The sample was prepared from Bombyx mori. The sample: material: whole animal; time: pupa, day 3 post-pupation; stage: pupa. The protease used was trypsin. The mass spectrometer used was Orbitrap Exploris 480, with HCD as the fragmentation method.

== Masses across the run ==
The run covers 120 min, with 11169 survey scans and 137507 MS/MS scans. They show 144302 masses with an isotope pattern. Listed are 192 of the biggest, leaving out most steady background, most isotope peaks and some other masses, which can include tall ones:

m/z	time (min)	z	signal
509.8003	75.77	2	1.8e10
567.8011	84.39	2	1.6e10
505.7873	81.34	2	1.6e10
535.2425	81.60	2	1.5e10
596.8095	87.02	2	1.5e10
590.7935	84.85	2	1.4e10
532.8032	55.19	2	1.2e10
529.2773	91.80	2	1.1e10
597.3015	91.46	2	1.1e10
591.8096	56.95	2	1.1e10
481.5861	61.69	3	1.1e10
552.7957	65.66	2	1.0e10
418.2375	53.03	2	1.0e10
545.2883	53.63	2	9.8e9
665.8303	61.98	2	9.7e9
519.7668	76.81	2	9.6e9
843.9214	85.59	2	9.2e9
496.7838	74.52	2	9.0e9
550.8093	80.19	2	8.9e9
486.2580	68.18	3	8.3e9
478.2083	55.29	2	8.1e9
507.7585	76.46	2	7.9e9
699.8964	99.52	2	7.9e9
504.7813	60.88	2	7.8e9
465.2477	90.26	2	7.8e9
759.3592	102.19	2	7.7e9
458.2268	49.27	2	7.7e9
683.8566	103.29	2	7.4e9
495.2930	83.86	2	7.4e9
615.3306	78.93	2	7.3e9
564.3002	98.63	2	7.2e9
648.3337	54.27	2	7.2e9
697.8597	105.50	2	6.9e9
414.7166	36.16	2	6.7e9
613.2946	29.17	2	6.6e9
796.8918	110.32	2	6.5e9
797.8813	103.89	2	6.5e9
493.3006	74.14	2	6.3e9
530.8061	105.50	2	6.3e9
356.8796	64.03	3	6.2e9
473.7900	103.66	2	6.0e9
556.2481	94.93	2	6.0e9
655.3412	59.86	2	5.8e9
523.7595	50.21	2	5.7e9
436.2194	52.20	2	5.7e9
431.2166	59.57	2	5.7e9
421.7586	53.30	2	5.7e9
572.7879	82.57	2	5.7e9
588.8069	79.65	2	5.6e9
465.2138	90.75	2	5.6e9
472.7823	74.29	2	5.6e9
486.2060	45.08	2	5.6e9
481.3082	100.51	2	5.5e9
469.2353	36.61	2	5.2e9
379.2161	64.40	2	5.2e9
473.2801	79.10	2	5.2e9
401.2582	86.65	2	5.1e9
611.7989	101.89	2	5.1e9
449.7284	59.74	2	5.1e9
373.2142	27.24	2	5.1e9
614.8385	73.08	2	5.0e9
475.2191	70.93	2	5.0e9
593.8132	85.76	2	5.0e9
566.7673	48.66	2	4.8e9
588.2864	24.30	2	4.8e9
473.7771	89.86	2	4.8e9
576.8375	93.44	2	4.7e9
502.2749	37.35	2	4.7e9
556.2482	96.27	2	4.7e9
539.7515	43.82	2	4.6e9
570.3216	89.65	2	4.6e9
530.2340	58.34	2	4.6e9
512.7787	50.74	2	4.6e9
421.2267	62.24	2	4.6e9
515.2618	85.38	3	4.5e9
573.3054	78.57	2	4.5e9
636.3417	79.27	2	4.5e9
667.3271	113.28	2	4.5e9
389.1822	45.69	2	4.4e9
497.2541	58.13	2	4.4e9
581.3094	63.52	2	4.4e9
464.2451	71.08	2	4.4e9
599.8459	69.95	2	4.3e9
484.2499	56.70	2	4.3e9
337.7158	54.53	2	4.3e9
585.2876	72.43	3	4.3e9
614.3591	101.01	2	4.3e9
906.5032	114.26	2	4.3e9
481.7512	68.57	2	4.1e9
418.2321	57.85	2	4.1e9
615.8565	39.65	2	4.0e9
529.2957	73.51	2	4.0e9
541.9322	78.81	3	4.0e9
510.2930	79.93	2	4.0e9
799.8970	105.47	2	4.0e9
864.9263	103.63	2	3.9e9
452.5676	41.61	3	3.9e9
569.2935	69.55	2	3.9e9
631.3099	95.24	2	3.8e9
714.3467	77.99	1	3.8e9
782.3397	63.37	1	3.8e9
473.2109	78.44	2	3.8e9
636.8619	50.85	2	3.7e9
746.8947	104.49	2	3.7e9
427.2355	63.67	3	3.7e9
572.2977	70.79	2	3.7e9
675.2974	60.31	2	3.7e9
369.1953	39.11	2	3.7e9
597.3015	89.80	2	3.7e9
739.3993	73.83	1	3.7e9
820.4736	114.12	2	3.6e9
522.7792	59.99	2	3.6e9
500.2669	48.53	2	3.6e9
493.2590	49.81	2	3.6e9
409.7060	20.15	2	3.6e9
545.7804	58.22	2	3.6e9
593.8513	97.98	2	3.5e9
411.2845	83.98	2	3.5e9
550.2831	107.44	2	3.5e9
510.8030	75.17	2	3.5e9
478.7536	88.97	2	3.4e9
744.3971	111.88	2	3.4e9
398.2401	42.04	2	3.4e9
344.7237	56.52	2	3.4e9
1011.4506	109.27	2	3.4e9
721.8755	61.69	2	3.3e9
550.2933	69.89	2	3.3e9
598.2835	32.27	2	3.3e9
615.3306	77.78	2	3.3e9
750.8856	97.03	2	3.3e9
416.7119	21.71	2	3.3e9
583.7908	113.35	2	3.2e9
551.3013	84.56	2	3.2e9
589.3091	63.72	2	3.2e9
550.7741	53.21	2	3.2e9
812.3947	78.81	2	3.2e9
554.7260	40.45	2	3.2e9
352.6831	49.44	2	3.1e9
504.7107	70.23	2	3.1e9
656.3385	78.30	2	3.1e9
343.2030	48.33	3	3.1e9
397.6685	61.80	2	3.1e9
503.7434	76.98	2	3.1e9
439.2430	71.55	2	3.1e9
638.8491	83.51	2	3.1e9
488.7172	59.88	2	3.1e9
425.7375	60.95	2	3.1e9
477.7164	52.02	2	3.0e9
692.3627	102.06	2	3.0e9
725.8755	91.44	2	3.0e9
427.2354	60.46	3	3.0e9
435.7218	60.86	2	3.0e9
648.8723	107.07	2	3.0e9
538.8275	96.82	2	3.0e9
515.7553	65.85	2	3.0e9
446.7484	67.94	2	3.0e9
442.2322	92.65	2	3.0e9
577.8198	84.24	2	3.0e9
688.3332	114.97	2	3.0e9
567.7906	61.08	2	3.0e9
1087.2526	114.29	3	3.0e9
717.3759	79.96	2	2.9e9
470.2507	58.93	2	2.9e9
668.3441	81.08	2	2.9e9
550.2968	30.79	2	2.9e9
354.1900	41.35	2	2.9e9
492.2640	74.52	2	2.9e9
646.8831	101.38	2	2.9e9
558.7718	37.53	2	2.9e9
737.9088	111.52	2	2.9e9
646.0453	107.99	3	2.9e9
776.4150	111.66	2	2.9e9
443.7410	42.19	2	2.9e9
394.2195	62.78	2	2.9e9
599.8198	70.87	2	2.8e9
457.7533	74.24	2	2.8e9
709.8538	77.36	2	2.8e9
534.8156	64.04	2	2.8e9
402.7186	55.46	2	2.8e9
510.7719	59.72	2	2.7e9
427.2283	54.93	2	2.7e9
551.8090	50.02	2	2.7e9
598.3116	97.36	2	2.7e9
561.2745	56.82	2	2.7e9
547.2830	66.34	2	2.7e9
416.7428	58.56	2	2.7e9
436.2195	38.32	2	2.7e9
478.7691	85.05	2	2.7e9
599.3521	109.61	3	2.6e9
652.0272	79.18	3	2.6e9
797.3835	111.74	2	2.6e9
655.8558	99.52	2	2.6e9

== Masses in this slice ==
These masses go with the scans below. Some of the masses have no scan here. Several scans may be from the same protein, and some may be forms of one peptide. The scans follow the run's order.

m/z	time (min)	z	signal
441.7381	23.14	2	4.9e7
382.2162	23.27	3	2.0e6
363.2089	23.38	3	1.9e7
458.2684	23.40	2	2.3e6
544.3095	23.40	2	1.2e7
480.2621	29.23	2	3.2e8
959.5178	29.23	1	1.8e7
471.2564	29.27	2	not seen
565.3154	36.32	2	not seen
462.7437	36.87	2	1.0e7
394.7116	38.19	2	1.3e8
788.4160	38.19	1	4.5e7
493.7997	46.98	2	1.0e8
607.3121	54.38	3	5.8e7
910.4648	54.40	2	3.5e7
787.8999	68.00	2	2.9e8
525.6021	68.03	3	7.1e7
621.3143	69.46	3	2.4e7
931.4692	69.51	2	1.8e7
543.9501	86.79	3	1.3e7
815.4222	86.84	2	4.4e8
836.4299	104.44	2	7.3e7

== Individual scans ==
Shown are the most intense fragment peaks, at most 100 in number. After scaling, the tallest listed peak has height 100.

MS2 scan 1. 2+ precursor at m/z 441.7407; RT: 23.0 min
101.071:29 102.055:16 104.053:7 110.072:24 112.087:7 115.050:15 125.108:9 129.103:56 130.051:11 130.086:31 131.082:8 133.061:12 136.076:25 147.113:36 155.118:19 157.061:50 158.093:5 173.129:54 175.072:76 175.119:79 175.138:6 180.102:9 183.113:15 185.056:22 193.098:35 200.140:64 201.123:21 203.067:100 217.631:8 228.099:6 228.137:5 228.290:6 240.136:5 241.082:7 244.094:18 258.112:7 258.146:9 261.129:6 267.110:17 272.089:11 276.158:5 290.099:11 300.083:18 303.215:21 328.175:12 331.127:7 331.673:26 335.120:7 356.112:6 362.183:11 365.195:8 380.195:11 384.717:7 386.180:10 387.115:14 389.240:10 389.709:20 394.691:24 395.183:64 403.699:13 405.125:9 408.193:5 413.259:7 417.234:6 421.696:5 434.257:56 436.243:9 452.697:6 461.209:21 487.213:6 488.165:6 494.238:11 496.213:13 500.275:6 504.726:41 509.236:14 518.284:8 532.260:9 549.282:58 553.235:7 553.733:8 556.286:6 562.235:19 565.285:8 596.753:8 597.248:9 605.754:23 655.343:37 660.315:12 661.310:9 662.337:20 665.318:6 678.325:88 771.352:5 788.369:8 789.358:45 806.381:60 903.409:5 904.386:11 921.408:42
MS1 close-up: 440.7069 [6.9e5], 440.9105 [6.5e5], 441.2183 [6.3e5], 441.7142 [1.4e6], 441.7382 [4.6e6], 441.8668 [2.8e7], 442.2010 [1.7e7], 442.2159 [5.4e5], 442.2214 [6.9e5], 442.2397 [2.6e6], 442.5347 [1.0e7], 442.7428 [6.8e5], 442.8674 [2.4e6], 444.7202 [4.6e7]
Peptide call: NIHEIEK
Estimated confidence: highly likely, 90%
Other candidates: none
Protein: Myosin heavy chain, muscle (A0A8R2LWM4)
Fragment matches: imm(E) 102.055; imm(H) 110.072; y1-H2O 129.103; y1-NH3 130.086; y1 147.113; a2 200.140; b2 228.137; y2-H2O 258.146; y2 276.158; y5^2 328.175; b3 365.195; y6^2 384.717; y3 389.240; b4 494.238; y4-H2O 500.275; y4 518.284; y5 655.343
Likely interfering peptide: LSDSDQEDMKR, charge 3, m/z 441.87; its peaks: y1 175.119; b2 201.123; y2 303.215; y3 434.257; y4 549.282; y5 678.325; y6 806.381; y7 921.408

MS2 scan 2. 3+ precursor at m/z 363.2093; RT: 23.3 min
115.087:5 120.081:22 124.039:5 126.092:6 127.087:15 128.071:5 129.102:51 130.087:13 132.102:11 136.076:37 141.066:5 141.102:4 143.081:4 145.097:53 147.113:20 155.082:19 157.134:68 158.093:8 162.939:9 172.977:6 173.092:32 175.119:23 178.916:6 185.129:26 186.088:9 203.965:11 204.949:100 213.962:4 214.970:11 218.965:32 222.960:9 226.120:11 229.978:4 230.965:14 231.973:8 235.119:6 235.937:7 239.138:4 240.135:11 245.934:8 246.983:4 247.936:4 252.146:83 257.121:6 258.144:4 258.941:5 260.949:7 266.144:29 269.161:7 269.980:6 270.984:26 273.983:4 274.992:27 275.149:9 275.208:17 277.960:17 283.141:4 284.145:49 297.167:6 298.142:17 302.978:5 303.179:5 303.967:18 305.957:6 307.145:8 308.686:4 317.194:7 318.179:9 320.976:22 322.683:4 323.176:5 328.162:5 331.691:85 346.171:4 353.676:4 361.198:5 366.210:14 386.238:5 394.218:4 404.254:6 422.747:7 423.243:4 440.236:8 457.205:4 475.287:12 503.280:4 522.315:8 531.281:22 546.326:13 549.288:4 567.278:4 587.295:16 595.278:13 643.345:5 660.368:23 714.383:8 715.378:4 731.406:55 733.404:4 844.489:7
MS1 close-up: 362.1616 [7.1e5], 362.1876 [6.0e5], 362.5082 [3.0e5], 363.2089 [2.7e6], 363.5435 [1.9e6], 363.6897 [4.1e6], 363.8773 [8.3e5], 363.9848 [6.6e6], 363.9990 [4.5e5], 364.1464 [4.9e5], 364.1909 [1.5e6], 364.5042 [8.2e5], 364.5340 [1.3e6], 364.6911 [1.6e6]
Peptide call: ATAIANAAEKK
Estimated confidence: almost certain, 99%
Other candidates: none
Protein: Myosin heavy chain, muscle (A0A8R2LWM4)
Fragment matches: y1-H2O 129.102; y1-NH3 130.087; a2 145.097; y1 147.113; b2-H2O 155.082; b2 173.092; b3-H2O 226.120; y2 275.208; internal ANAA 328.162; y7^2 366.210; y3-H2O 386.238; y3 404.254; y8^2 422.747; y4 475.287; y5 546.326; y6-NH3 643.345; y6 660.368; y7-NH3 714.383; y7 731.406; y8 844.489

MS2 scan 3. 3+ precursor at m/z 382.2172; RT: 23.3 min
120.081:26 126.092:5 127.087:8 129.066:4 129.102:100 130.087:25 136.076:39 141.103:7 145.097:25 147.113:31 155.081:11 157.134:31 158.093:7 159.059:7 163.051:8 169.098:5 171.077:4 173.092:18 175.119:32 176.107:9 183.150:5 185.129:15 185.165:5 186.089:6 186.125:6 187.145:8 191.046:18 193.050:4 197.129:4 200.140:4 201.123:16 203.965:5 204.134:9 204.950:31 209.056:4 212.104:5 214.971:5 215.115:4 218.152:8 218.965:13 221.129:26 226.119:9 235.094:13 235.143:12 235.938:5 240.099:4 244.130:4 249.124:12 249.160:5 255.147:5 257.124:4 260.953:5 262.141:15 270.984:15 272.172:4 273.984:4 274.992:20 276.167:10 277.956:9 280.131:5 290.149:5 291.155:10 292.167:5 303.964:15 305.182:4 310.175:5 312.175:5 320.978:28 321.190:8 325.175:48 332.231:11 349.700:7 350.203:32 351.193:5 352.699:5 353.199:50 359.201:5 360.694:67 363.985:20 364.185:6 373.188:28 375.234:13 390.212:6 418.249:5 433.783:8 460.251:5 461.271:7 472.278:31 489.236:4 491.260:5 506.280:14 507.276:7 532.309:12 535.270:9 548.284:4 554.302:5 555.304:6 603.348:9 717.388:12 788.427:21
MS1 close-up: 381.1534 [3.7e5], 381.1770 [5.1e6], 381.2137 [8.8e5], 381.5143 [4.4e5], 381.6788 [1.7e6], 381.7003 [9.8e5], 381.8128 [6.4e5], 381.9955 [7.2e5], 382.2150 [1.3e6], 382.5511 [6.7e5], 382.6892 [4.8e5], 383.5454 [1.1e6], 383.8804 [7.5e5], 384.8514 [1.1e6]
Relative to scan 2, this peptide measures about 57.02 Da heavier. Recurring here: that scan's b2 and y1. Moved by the same mass: that scan's y2 to 332.231, y3 to 461.271, y4 to 532.309, y5 to 603.348, y6 to 717.388.
Peptide call: ATAIANAAEK[Carbamidomethyl]K
Estimated confidence: more likely than not, 75%
Other candidates: another sequence or form (less likely, 25%)
Protein: Myosin heavy chain, muscle (A0A8R2LWM4), if the peptide is right
Fragment matches: y1-H2O 129.102; y1-NH3 130.087; a2 145.097; y1 147.113; b2-H2O 155.081; b2 173.092; b3-H2O 226.119; b3 244.130; y2 332.231; y6^2 359.201; y3 461.271; b10-NH3^2 491.260; y4 532.309; y5 603.348; y6 717.388; y7 788.427

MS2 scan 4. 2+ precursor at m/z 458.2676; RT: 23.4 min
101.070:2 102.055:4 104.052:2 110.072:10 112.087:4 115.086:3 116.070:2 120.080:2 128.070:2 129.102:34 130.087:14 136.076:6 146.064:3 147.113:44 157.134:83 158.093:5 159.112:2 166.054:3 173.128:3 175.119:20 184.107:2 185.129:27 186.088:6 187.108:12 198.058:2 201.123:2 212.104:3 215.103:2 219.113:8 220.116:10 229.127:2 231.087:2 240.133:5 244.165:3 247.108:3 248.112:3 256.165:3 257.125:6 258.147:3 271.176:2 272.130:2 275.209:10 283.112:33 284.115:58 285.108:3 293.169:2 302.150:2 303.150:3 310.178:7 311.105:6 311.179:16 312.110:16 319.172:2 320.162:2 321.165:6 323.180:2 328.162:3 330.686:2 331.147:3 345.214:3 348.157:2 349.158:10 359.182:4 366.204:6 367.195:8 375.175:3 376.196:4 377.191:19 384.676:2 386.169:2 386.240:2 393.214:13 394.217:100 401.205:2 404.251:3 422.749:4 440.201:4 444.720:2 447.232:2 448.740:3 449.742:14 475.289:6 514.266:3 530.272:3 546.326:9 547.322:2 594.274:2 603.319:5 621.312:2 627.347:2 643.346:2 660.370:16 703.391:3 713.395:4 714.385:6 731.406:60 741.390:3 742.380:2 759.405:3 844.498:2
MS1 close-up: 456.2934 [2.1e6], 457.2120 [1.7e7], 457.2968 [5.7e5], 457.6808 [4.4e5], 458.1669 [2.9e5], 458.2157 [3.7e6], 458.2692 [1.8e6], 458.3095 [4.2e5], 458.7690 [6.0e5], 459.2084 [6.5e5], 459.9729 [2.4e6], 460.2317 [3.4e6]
Against scan 2, the neutral mass is about 172.09 Da lighter. The two peak together, so the shorter may have broken off the longer in the ion source. Shared peaks include that scan's y3, y4, y5, y6, y7, y7^2, y8 and y8^2.
Peptide call: AIANAAEKK
Estimated confidence: almost certain, 99%
Other candidates: none
Protein: Myosin heavy chain, muscle (A0A8R2LWM4)
Fragment matches: imm(E) 102.055; y1-H2O 129.102; y1-NH3 130.087; y1 147.113; a2 157.134; b2 185.129; b3 256.165; internal ANA 257.125; y2 275.209; internal ANAA 328.162; y6^2 330.686; y7^2 366.204; internal NAAE 386.169; y3-H2O 386.240; y3 404.251; y8^2 422.749; y4 475.289; y5 546.326; y6-NH3 643.346; y6 660.370; y7-H2O 713.395; y7-NH3 714.385; y7 731.406; y8 844.498

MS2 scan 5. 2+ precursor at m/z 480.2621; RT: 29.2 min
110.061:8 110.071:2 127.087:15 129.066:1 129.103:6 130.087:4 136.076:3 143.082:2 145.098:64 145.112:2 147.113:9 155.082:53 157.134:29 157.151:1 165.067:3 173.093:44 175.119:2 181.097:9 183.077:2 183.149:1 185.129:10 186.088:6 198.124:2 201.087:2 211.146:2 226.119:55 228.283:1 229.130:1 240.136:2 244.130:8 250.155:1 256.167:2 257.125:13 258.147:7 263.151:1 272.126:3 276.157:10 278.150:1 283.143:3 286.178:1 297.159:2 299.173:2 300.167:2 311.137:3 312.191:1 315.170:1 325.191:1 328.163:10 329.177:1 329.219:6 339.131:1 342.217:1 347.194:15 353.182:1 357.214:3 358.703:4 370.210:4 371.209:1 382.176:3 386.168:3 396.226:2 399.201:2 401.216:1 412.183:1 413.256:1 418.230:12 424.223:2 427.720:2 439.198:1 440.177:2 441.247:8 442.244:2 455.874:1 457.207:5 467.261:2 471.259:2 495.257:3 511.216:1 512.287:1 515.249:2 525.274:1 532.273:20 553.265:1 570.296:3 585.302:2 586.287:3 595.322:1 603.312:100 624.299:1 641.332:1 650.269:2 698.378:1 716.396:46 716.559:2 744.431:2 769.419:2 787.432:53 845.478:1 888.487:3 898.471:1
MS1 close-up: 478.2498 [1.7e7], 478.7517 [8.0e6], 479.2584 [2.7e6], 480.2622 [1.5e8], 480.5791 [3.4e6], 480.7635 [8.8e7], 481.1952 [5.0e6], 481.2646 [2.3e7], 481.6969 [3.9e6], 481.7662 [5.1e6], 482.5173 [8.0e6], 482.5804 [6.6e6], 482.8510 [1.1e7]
Against scan 2, the neutral mass is about 128.10 Da lighter. The peaks in common include that scan's b2 and y1. Moved by the same mass: scan 2's y3 to 276.157 (y2 here), y4 to 347.194 (y3 here), y5 to 418.230 (y4 here), y6 to 532.273 (y5 here), y7 to 603.312 (y6 here).
Peptide call: ATAIANAAEK
Estimated confidence: almost certain, 99%
Other candidates: none
Protein: Myosin heavy chain, muscle (A0A8R2LWM4)
Fragment matches: y1-H2O 129.103; y1-NH3 130.087; internal AA 143.082; a2 145.098; y1 147.113; b2-H2O 155.082; internal AI-CO 157.134; b2 173.093; internal AE-H2O 183.077; internal AI 185.129; internal AN 186.088; internal AE 201.087; b3-H2O 226.119; b3 244.130; internal AIA 256.167; internal ANA 257.125; y2-H2O 258.147; internal AAE 272.126; y2 276.157; internal TAI 286.178; internal IAN 299.173; internal ANAA 328.163; a4 329.219; y3 347.194; b4 357.214; y7^2 358.703; internal AIAN 370.210; internal NAAE 386.168; y4 418.230; precursor-H2O^2 471.259; y5-NH3 515.249; b6-NH3 525.274; y5 532.273; y6-H2O 585.302; y6-NH3 586.287; b7-H2O 595.322; y6 603.312; y7 716.396; y8-H2O 769.419; y8 787.432; y9 888.487

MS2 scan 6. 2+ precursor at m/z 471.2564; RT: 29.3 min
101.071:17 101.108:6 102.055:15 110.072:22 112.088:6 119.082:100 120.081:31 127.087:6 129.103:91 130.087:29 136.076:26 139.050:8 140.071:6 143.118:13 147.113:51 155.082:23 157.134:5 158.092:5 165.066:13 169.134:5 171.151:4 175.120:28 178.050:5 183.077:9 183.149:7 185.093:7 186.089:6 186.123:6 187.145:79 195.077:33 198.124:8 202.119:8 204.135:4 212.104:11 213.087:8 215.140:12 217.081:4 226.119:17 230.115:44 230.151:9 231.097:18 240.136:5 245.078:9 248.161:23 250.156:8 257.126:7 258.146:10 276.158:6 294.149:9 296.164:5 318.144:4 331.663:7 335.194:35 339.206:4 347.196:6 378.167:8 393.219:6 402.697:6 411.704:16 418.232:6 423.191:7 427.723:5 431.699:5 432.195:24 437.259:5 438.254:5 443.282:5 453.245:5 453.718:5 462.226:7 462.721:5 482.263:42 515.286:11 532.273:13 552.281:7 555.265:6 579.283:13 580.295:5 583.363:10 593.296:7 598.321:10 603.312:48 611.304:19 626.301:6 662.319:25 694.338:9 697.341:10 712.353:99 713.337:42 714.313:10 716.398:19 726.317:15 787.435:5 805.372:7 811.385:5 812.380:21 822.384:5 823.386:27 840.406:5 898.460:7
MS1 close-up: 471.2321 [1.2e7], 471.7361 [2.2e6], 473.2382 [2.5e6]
Against scan 5, this peptide measures about 18.01 Da lighter. The peaks in common include scan 5's y1, y2, y3, y4, y5, y6, y7 and y8. Moved by the same mass: scan 5's b2 to 155.082, b3 to 226.119, b4 to 339.206.
Peptide call: AT[Dehydrated]AIANAAEK
Estimated confidence: highly likely, 90%
Other candidates: none
Protein: Myosin heavy chain, muscle (A0A8R2LWM4)
Fragment matches: imm(K) 101.108; imm(E) 102.055; a2 127.087; y1-H2O 129.103; y1-NH3 130.087; y1 147.113; b2 155.082; a3 198.124; b3 226.119; y2-H2O 258.146; y2 276.158; b4 339.206; y3 347.196; y4 418.232; y5 532.273; y6 603.312; y7 716.398; y8 787.435

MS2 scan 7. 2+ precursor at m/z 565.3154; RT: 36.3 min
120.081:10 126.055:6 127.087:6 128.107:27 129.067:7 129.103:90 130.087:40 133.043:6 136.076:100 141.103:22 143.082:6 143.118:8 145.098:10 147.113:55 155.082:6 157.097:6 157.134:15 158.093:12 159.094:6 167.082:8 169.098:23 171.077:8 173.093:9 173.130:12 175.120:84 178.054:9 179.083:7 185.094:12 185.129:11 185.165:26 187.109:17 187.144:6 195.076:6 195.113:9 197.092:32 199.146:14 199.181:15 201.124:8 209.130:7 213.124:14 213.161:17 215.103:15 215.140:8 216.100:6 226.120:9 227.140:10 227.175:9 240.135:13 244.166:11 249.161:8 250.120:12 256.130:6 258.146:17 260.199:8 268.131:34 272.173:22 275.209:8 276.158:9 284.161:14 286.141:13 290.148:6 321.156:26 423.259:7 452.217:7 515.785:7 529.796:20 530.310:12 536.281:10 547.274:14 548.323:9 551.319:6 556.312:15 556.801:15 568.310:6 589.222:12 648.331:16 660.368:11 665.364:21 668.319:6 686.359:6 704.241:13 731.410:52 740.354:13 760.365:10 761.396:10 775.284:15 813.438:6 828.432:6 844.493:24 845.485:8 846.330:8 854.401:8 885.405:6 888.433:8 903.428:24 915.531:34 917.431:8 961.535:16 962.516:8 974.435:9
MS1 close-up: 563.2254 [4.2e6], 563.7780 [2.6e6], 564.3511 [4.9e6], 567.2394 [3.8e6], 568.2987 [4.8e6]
Against scan 2, the neutral mass is about 42.01 Da heavier. Shared peaks include scan 2's y1, y2, y6, y7 and y8. Shifted by that mass: scan 2's b2 to 215.103.
Peptide call: [Acetyl]-ATAIANAAEKK
Estimated confidence: about even, 50%
Other candidates: another sequence or form (about even, 50%)
Protein: Myosin heavy chain, muscle (A0A8R2LWM4), if the peptide is right
Fragment matches: y1-H2O 129.103; y1-NH3 130.087; y1 147.113; a2 187.109; b2-H2O 197.092; b2 215.103; a3 258.146; b3-H2O 268.131; y2 275.209; b3 286.141; precursor-H2O^2 556.312; precursor-NH3^2 556.801; y6 660.368; y7 731.410; y8 844.493; y9 915.531

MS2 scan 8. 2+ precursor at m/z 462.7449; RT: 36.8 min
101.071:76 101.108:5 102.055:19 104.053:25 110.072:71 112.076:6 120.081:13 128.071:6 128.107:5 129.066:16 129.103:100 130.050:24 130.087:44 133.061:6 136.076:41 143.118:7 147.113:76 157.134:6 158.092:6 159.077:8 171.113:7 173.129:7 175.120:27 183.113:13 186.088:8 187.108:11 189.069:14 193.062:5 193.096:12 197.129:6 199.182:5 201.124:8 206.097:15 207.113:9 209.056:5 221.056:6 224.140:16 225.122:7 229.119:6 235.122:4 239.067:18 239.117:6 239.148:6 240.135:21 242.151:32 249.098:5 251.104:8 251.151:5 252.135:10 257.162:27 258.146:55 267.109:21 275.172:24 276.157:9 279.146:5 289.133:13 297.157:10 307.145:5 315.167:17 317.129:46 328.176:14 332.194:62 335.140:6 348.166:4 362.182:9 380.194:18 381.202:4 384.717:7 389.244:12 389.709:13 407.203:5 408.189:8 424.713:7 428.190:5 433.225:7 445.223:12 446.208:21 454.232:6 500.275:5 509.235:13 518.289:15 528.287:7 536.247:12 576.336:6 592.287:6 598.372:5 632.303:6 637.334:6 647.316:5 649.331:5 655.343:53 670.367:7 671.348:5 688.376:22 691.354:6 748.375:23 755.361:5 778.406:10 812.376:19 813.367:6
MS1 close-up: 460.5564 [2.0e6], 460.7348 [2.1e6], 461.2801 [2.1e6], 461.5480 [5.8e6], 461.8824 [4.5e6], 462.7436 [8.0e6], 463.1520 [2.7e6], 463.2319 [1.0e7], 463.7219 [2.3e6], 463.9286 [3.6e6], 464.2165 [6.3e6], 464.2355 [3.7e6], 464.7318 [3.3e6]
Against scan 1, the neutral mass is about 42.01 Da heavier. The peaks in common include scan 1's y1, y2, y3, y4, y5, y5^2 and y6^2. Shifted by that mass: scan 1's b3 to 407.203, b4 to 536.247.
Peptide call: [Acetyl]-NIHEIEK
Estimated confidence: highly likely, 85%
Other candidates: another sequence or form (less likely, 15%)
Protein: Myosin heavy chain, muscle (A0A8R2LWM4)
Fragment matches: imm(K) 101.108; imm(E) 102.055; imm(H) 110.072; a1 129.066; y1-H2O 129.103; y1-NH3 130.087; y1 147.113; a2 242.151; b2-H2O 252.135; y2-H2O 258.146; y2 276.157; y5^2 328.176; internal IHE-H2O 362.182; internal IHE 380.194; y6^2 384.717; y3 389.244; b3 407.203; precursor-NH3^2 454.232; y4-H2O 500.275; internal HEIE 509.235; y4 518.289; b4 536.247; b5-NH3 632.303; y5-H2O 637.334; b5 649.331; y5 655.343

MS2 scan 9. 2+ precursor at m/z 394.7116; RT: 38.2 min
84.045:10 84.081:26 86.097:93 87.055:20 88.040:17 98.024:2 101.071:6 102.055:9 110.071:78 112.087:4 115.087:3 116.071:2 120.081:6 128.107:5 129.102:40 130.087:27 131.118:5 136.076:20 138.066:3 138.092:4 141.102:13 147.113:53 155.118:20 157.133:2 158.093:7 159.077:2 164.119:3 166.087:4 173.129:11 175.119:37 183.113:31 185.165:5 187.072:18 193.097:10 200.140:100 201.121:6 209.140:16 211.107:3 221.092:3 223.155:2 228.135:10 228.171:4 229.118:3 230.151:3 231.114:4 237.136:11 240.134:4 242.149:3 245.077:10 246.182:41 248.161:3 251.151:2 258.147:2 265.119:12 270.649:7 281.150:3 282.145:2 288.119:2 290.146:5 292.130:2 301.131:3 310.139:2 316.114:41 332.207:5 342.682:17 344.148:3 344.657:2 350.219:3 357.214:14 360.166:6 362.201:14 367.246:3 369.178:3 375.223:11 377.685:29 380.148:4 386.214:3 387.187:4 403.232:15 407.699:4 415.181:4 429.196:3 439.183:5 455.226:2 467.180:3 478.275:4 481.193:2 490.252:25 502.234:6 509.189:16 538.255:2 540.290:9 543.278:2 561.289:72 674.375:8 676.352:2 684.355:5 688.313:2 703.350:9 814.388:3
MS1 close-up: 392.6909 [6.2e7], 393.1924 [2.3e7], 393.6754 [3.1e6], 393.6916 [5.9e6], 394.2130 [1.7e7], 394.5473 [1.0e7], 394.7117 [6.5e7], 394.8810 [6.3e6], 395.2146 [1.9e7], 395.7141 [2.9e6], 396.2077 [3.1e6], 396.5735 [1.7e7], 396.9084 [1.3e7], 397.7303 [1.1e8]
Peptide call: NLADEVK
Estimated confidence: almost certain, 99%
Other candidates: none
Protein: Myosin heavy chain, muscle (A0A8R2LWM4)
Fragment matches: imm(E-H2O) 84.045; imm(K-NH3) 84.081; imm(L/I) 86.097; a1 87.055; imm(D) 88.040; imm(E) 102.055; y1-H2O 129.102; y1-NH3 130.087; y1 147.113; a2 200.140; b2-NH3 211.107; b2 228.135; y2-H2O 228.171; y2 246.182; y5^2 281.150; b3-NH3 282.145; internal ADE 316.114; internal DEV 344.148; y3-H2O 357.214; y3 375.223; internal ADEV 415.181; internal LADE 429.196; y4 490.252; y5-H2O 543.278; y5 561.289; y6 674.375
Likely interfering peptide: HVLQYHIDR, charge 3, m/z 394.21; its peaks: y1 175.119; b2 237.136; y2 290.146; b3 350.219; y3 403.232; b4 478.275; y4 540.290; y5 703.350

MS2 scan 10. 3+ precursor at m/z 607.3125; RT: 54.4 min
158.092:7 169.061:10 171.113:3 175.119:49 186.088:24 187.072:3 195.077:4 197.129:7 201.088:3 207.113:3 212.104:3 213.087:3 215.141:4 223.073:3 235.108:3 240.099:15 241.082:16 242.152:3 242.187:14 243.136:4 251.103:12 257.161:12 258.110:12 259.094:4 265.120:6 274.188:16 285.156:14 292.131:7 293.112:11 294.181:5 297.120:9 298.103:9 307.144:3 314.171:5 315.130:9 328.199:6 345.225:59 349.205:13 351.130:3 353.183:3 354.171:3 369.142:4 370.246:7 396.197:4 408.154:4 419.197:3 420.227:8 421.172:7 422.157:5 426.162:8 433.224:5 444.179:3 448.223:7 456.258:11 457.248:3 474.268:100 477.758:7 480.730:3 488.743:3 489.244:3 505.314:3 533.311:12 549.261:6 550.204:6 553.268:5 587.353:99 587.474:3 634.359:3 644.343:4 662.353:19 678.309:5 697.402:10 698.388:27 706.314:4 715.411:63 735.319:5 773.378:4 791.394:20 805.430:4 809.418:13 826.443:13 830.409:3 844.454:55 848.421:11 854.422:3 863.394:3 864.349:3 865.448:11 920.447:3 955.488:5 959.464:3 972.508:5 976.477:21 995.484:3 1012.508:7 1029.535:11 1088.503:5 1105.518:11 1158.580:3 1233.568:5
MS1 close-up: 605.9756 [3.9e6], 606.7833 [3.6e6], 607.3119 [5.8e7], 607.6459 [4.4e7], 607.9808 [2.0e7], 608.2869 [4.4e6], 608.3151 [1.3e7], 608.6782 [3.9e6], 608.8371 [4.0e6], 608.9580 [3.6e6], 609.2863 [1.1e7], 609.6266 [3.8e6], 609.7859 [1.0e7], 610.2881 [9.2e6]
Peptide call: LKGAYEEGQEQLEAVR
Estimated confidence: almost certain, 99%
Other candidates: none
Protein: Myosin heavy chain, muscle (A0A8R2LWM4)
Fragment matches: y1-NH3 158.092; internal EG-H2O 169.061; internal AV 171.113; y1 175.119; internal GQ 186.088; internal EG 187.072; internal EA 201.088; internal AY-CO 207.113; internal LE-CO 215.141; internal AY 235.108; internal QE-H2O 240.099; internal EE-H2O 241.082; internal QL 242.152; b2 242.187; internal LE 243.136; y2-NH3 257.161; internal QE 258.110; internal EE 259.094; internal YE-CO 265.120; y2 274.188; internal GAY 292.131; internal YE 293.112; y5^2 294.181; internal EGQ-H2O 297.120; internal LEA 314.171; internal EGQ 315.130; y3-NH3 328.199; y3 345.225; y6-H2O^2 349.205; b4 370.246; b7^2 396.197; internal KGAY 420.227; internal GAYE 421.172; internal YEE 422.157; y4-H2O 456.258; y4 474.268; y8-H2O^2 477.758; b9^2 488.743; b9^2 iso1 489.244; a5 505.314; b5 533.311; b10^2 553.268; y5 587.353; a6 634.359; b6-H2O 644.343; b6 662.353; y6-H2O 697.402; y6-NH3 698.388; y6 715.411; b7-H2O 773.378; b7 791.394; y7-H2O 826.443; b8-H2O 830.409; y7 844.454; b8 848.421; y8-NH3 955.488; y8 972.508; b9 976.477; y9-NH3 1012.508; y9 1029.535; b10 1105.518; y10 1158.580; b11 1233.568

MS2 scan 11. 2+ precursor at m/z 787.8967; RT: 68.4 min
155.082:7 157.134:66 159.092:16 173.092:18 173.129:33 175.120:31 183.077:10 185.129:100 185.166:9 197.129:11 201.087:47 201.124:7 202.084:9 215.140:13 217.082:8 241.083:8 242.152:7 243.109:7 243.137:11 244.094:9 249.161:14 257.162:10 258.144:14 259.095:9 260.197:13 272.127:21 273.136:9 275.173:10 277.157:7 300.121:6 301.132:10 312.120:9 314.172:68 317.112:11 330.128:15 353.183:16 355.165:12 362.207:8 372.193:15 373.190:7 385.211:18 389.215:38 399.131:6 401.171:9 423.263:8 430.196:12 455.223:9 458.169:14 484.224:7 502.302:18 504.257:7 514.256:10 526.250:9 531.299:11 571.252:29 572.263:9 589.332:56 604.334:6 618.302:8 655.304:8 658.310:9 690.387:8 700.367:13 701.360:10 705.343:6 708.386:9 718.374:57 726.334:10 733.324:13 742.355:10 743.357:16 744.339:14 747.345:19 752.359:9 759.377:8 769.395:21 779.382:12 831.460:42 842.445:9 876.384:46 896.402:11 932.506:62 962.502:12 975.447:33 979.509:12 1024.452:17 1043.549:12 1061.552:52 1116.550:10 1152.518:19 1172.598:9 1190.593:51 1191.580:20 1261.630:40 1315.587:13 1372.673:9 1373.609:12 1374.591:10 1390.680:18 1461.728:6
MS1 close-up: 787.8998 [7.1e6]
Peptide call: LAEAEETIESLNQK
Estimated confidence: almost certain, 99%
Other candidates: none
Protein: Myosin heavy chain, muscle (A0A8R2LWM4)
Fragment matches: a2 157.134; internal AE-CO 173.092; internal SL-CO 173.129; internal AE-H2O 183.077; b2 185.129; internal TI-H2O 197.129; internal AE 201.087; internal SL 201.124; internal TI 215.140; internal ES 217.082; internal EE-H2O 241.083; internal NQ 243.109; internal IE 243.137; y2-H2O 257.162; y2-NH3 258.144; internal EE 259.095; internal AEA 272.127; y2 275.173; internal EAE-H2O 312.120; b3 314.172; internal EAE 330.128; y3-NH3 372.193; b4 385.211; y3 389.215; internal AEAE 401.171; y4 502.302; b5 514.256; y5 589.332; y6-H2O 700.367; y6 718.374; b7-H2O 726.334; b7 744.339; precursor-NH3^2 779.382; y7 831.460; y8 932.506; y9-H2O 1043.549; y9 1061.552; y10 1190.593; y11 1261.630; y12-H2O 1372.673; y12 1390.680

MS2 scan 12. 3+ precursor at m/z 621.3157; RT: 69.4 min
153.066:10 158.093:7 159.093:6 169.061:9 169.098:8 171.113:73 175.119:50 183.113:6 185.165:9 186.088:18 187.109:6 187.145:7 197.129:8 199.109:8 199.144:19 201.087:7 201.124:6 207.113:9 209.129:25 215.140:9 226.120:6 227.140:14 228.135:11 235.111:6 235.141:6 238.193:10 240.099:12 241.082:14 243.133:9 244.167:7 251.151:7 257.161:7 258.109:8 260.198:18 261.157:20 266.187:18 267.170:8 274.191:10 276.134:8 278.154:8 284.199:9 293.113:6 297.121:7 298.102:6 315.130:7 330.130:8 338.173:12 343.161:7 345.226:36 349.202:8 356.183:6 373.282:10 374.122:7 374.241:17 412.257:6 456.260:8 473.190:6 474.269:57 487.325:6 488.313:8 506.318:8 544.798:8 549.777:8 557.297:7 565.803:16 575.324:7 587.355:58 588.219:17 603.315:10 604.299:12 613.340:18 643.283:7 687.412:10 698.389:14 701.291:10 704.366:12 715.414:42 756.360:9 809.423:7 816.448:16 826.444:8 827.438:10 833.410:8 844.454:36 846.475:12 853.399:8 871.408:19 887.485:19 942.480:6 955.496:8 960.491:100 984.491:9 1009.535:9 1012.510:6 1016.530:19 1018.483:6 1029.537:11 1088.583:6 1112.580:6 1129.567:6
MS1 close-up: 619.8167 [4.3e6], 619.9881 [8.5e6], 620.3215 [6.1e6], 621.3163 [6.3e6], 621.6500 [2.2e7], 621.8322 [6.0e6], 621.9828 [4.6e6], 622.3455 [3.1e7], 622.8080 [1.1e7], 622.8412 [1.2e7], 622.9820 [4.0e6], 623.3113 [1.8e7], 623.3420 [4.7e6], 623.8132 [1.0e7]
Relative to scan 10, the neutral mass is about 42.01 Da heavier. Recurring here: that scan's y1, y2, y3, y4, y5, y6, y7 and y9. Shifted by that mass: scan 10's b2 to 284.199, b4 to 412.257, b5 to 575.324, b6 to 704.366, b7 to 833.410.
Peptide call: [Acetyl]-LKGAYEEGQEQLEAVR
Estimated confidence: highly likely, 85%
Other candidates: another sequence or form (less likely, 15%)
Protein: Myosin heavy chain, muscle (A0A8R2LWM4)
Fragment matches: y1-NH3 158.093; b3^2 171.113; y1 175.119; y2-NH3 257.161; b2-H2O 266.187; b2-NH3 267.170; y2 274.191; b2 284.199; internal EGQ-H2O 297.121; internal EGQ 315.130; y3 345.226; y6-H2O^2 349.202; b4 412.257; y4-H2O 456.260; y4 474.269; b5 575.324; y5 587.355; y6-NH3 698.389; b6 704.366; y6 715.414; y7-H2O 826.444; y7-NH3 827.438; b7 833.410; y7 844.454; y8-NH3 955.496; y9-NH3 1012.510; b9 1018.483; y9 1029.537

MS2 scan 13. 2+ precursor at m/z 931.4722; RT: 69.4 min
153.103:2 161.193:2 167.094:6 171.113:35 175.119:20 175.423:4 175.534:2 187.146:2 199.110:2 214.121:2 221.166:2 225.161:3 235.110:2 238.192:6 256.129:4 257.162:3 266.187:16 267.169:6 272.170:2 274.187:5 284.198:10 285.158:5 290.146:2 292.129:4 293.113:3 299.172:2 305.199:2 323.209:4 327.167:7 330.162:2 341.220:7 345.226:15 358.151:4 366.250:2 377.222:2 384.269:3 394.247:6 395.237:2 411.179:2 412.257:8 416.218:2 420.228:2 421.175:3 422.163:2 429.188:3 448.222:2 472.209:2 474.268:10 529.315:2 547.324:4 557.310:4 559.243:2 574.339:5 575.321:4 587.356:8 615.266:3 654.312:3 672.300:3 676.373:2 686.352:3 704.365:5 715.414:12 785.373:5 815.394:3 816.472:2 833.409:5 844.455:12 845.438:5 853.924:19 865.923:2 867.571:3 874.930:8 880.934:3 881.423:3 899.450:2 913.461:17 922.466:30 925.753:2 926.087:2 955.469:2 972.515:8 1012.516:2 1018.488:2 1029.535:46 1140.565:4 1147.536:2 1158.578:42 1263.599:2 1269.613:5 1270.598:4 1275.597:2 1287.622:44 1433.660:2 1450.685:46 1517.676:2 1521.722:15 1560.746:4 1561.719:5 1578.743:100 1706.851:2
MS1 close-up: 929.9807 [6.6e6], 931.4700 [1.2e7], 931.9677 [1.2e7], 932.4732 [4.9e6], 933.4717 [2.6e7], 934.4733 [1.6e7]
Same neutral mass as scan 12, at another charge and at about the same time. Shared peaks include that scan's y1, y2, y3, y4, y5, y6, y7 and y9.
Peptide call: [Acetyl]-LKGAYEEGQEQLEAVR
Estimated confidence: highly likely, 85%
Other candidates: another sequence or form (less likely, 15%)
Protein: Myosin heavy chain, muscle (A0A8R2LWM4)
Fragment matches: internal AV 171.113; y1 175.119; internal AY 235.110; y2-NH3 257.162; b2-H2O 266.187; b2-NH3 267.169; y2 274.187; b2 284.198; internal GAY 292.129; internal YE 293.113; b3-H2O 323.209; b3 341.220; y3 345.226; b4-H2O 394.247; b4 412.257; internal KGAY 420.228; internal GAYE 421.175; y4 474.268; a5 547.324; b5-H2O 557.310; b5 575.321; y5 587.356; a6 676.373; b6-H2O 686.352; b6 704.365; y6 715.414; b7-H2O 815.394; b7 833.409; y7 844.455; y15^2 853.924; precursor-H2O^2 922.466; y8 972.515; y9-NH3 1012.516; b9 1018.488; y9 1029.535; y10-H2O 1140.565; b10 1147.536; y10 1158.578; y11-H2O 1269.613; y11-NH3 1270.598; b11 1275.597; y11 1287.622; y12-NH3 1433.660; y12 1450.685; y13 1521.722; y14-H2O 1560.746; y14-NH3 1561.719; y14 1578.743; y15 1706.851

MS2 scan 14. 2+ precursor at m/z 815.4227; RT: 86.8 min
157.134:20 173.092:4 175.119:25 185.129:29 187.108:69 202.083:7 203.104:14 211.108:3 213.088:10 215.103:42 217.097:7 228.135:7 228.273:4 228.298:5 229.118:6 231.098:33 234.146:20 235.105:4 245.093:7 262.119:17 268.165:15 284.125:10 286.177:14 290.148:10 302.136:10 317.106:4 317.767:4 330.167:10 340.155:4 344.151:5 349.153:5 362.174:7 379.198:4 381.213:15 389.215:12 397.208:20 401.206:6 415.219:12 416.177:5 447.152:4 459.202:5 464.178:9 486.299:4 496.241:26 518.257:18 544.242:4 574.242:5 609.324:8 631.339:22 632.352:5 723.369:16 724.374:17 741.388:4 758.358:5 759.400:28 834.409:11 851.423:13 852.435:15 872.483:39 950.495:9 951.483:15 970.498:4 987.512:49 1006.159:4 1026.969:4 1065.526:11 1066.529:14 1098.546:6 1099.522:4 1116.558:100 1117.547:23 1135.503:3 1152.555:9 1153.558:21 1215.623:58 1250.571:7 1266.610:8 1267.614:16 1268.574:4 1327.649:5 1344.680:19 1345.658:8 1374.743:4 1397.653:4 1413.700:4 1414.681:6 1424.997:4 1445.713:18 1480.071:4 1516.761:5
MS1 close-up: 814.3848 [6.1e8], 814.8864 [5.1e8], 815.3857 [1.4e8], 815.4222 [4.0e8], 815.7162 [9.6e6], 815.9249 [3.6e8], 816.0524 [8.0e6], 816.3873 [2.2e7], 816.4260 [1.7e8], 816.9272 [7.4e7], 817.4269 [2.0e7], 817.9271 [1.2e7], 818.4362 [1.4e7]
Peptide call: LATEVEDLQLEVDR
Estimated confidence: almost certain, 99%
Other candidates: none
Protein: Myosin heavy chain, muscle (A0A8R2LWM4)
Fragment matches: a2 157.134; internal AT 173.092; y1 175.119; b2 185.129; internal TE-CO 203.104; internal EV-H2O 211.108; internal TE-H2O 213.088; internal EV 229.118; internal TE 231.098; b3-H2O 268.165; internal ATE-H2O 284.125; b3 286.177; y2 290.148; internal ATE 302.136; internal TEV 330.167; y3 389.215; b4-H2O 397.208; internal ATEV 401.206; b4 415.219; y4 518.257; y5 631.339; y12^2 723.369; y6-H2O 741.388; b7 758.358; y6 759.400; y7 872.483; y8-NH3 970.498; y8 987.512; y9-H2O 1098.546; y9-NH3 1099.522; y9 1116.558; y10 1215.623; y11-NH3 1327.649; y11 1344.680; y12 1445.713; y13 1516.761
Likely interfering peptide: DVFNSDVQNIDFSK, charge 2, m/z 814.38; its peaks: b2 215.103; y2 234.146; b3 362.174; y3 381.213; y4 496.241; y5 609.324; y7 851.423; y8 950.495; y9 1065.526; y10 1152.555

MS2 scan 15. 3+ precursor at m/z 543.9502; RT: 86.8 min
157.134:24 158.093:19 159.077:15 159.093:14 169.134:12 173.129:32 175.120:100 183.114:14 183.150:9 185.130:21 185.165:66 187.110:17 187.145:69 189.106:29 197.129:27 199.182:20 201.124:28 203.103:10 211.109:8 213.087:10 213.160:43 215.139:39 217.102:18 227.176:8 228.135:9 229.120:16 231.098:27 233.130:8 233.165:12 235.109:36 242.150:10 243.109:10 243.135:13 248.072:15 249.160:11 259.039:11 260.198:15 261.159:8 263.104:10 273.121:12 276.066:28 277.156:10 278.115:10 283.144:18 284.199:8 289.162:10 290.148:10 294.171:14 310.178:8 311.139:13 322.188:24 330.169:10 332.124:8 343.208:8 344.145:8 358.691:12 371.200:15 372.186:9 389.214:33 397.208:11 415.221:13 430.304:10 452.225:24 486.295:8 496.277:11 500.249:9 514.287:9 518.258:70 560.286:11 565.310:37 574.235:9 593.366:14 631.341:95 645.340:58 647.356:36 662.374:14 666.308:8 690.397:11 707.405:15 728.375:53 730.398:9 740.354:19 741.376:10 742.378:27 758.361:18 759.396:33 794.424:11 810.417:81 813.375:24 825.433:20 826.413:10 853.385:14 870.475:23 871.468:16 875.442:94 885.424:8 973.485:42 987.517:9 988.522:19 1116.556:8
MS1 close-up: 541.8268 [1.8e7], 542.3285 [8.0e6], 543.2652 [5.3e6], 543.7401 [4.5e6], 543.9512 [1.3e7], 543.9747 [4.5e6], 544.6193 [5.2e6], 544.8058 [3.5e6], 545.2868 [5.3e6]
Same neutral mass as scan 14, in a different charge state and at about the same time. Recurring here: that scan's y1, y2, y3, y4, y5, y6, y8 and y9.
Peptide call: LATEVEDLQLEVDR
Estimated confidence: almost certain, 99%
Other candidates: none
Protein: Myosin heavy chain, muscle (A0A8R2LWM4)
Fragment matches: a2 157.134; y1-NH3 158.093; y1 175.120; b2 185.130; y2-NH3 273.121; y2 290.148; internal TEV 330.169; internal VED 344.145; y3-H2O 371.200; y3-NH3 372.186; y3 389.214; b4-H2O 397.208; b4 415.221; a5 486.295; b5-H2O 496.277; y4-H2O 500.249; b5 514.287; y4 518.258; y5 631.341; b7-H2O 740.354; y6-NH3 742.378; b7 758.361; y6 759.396; y8 987.517; y9 1116.556

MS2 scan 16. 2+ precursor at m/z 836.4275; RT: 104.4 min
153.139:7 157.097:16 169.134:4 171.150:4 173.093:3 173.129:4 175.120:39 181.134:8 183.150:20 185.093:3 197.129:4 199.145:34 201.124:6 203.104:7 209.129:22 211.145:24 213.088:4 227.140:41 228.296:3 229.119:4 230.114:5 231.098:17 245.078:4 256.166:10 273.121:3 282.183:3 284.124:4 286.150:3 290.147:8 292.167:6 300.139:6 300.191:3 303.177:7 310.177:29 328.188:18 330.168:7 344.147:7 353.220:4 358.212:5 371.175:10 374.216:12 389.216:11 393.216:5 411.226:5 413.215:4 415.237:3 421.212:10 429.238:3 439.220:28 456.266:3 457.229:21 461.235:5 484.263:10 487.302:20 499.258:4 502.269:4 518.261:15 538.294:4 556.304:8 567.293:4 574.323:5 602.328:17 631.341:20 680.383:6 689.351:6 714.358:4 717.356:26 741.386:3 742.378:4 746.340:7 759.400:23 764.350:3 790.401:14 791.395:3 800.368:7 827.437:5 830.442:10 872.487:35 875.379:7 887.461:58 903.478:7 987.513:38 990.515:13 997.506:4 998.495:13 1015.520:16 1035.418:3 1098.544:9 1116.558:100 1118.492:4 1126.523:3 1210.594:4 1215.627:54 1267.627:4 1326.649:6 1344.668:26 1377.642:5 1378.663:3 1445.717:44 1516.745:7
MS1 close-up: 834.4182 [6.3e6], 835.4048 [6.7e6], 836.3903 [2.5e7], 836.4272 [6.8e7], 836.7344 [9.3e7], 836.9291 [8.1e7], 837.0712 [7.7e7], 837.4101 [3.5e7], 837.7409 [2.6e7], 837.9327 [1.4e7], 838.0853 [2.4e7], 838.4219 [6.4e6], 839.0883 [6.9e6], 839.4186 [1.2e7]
Compared with scan 14, the neutral mass is about 42.01 Da heavier. Shared peaks include scan 14's y6, y7, y8, y9, y10, y11, y12 and y13. Moved by the same mass: scan 14's b2 to 227.140, b3 to 328.188, b4 to 457.229, b7 to 800.368.
Peptide call: [Acetyl]-LATEVEDLQLEVDR
Estimated confidence: more likely than not, 80%
Other candidates: another sequence or form (less likely, 20%)
Protein: Myosin heavy chain, muscle (A0A8R2LWM4), if the peptide is right
Fragment matches: internal AT 173.093; y1 175.120; a2 199.145; internal EV-CO 201.124; internal TE-CO 203.104; b2-H2O 209.129; internal TE-H2O 213.088; b2 227.140; internal EV 229.119; internal TE 231.098; internal ED 245.078; y2-NH3 273.121; y2 290.147; a3 300.191; b3-H2O 310.177; b3 328.188; internal TEV 330.168; internal VED 344.147; y3 389.216; a4 429.238; b4-H2O 439.220; b4 457.229; y4 518.261; b5-H2O 538.294; b5 556.304; y5 631.341; y12-H2O^2 714.358; y6-H2O 741.386; y6-NH3 742.378; y6 759.400; b7 800.368; y7 872.487; y8 987.513; y9-H2O 1098.544; y9 1116.558; y10 1215.627; y11-H2O 1326.649; y11 1344.668; y12 1445.717; y13 1516.745

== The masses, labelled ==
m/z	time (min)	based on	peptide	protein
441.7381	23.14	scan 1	NIHEIEK	Myosin heavy chain, muscle (A0A8R2LWM4)
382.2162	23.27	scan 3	ATAIANAAEK[Carbamidomethyl]K (uncertain)	Myosin heavy chain, muscle (A0A8R2LWM4), if the peptide is right
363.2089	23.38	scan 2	ATAIANAAEKK	Myosin heavy chain, muscle (A0A8R2LWM4)
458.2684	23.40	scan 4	AIANAAEKK	Myosin heavy chain, muscle (A0A8R2LWM4)
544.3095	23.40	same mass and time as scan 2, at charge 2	ATAIANAAEKK	Myosin heavy chain, muscle (A0A8R2LWM4)
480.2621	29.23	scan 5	ATAIANAAEK	Myosin heavy chain, muscle (A0A8R2LWM4)
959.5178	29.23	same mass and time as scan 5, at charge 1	ATAIANAAEK	Myosin heavy chain, muscle (A0A8R2LWM4)
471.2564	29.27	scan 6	AT[Dehydrated]AIANAAEK	Myosin heavy chain, muscle (A0A8R2LWM4)
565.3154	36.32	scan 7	[Acetyl]-ATAIANAAEKK (uncertain)	Myosin heavy chain, muscle (A0A8R2LWM4), if the peptide is right
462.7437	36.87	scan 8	[Acetyl]-NIHEIEK	Myosin heavy chain, muscle (A0A8R2LWM4)
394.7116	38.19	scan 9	NLADEVK	Myosin heavy chain, muscle (A0A8R2LWM4)
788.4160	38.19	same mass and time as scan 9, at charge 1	NLADEVK	Myosin heavy chain, muscle (A0A8R2LWM4)
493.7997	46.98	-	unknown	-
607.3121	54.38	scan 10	LKGAYEEGQEQLEAVR	Myosin heavy chain, muscle (A0A8R2LWM4)
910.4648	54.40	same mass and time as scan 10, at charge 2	LKGAYEEGQEQLEAVR	Myosin heavy chain, muscle (A0A8R2LWM4)
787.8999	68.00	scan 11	LAEAEETIESLNQK	Myosin heavy chain, muscle (A0A8R2LWM4)
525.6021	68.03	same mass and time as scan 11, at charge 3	LAEAEETIESLNQK	Myosin heavy chain, muscle (A0A8R2LWM4)
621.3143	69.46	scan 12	[Acetyl]-LKGAYEEGQEQLEAVR	Myosin heavy chain, muscle (A0A8R2LWM4)
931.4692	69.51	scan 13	[Acetyl]-LKGAYEEGQEQLEAVR	Myosin heavy chain, muscle (A0A8R2LWM4)
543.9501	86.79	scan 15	LATEVEDLQLEVDR	Myosin heavy chain, muscle (A0A8R2LWM4)
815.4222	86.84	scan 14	LATEVEDLQLEVDR	Myosin heavy chain, muscle (A0A8R2LWM4)
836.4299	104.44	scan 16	[Acetyl]-LATEVEDLQLEVDR (uncertain)	Myosin heavy chain, muscle (A0A8R2LWM4), if the peptide is right

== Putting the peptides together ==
- Scans 1, 2, 4, 5, 6, 8, 9, 10, 11, 12, 13, 14 and 15: 8 peptides of Myosin heavy chain, muscle (A0A8R2LWM4). These scans cover residues 1400-1413, 1424-1448, 1487-1502, 1507-1513 and 1525-1531 of its 1965 residues. Scans 3, 7 and 16 may belong here too.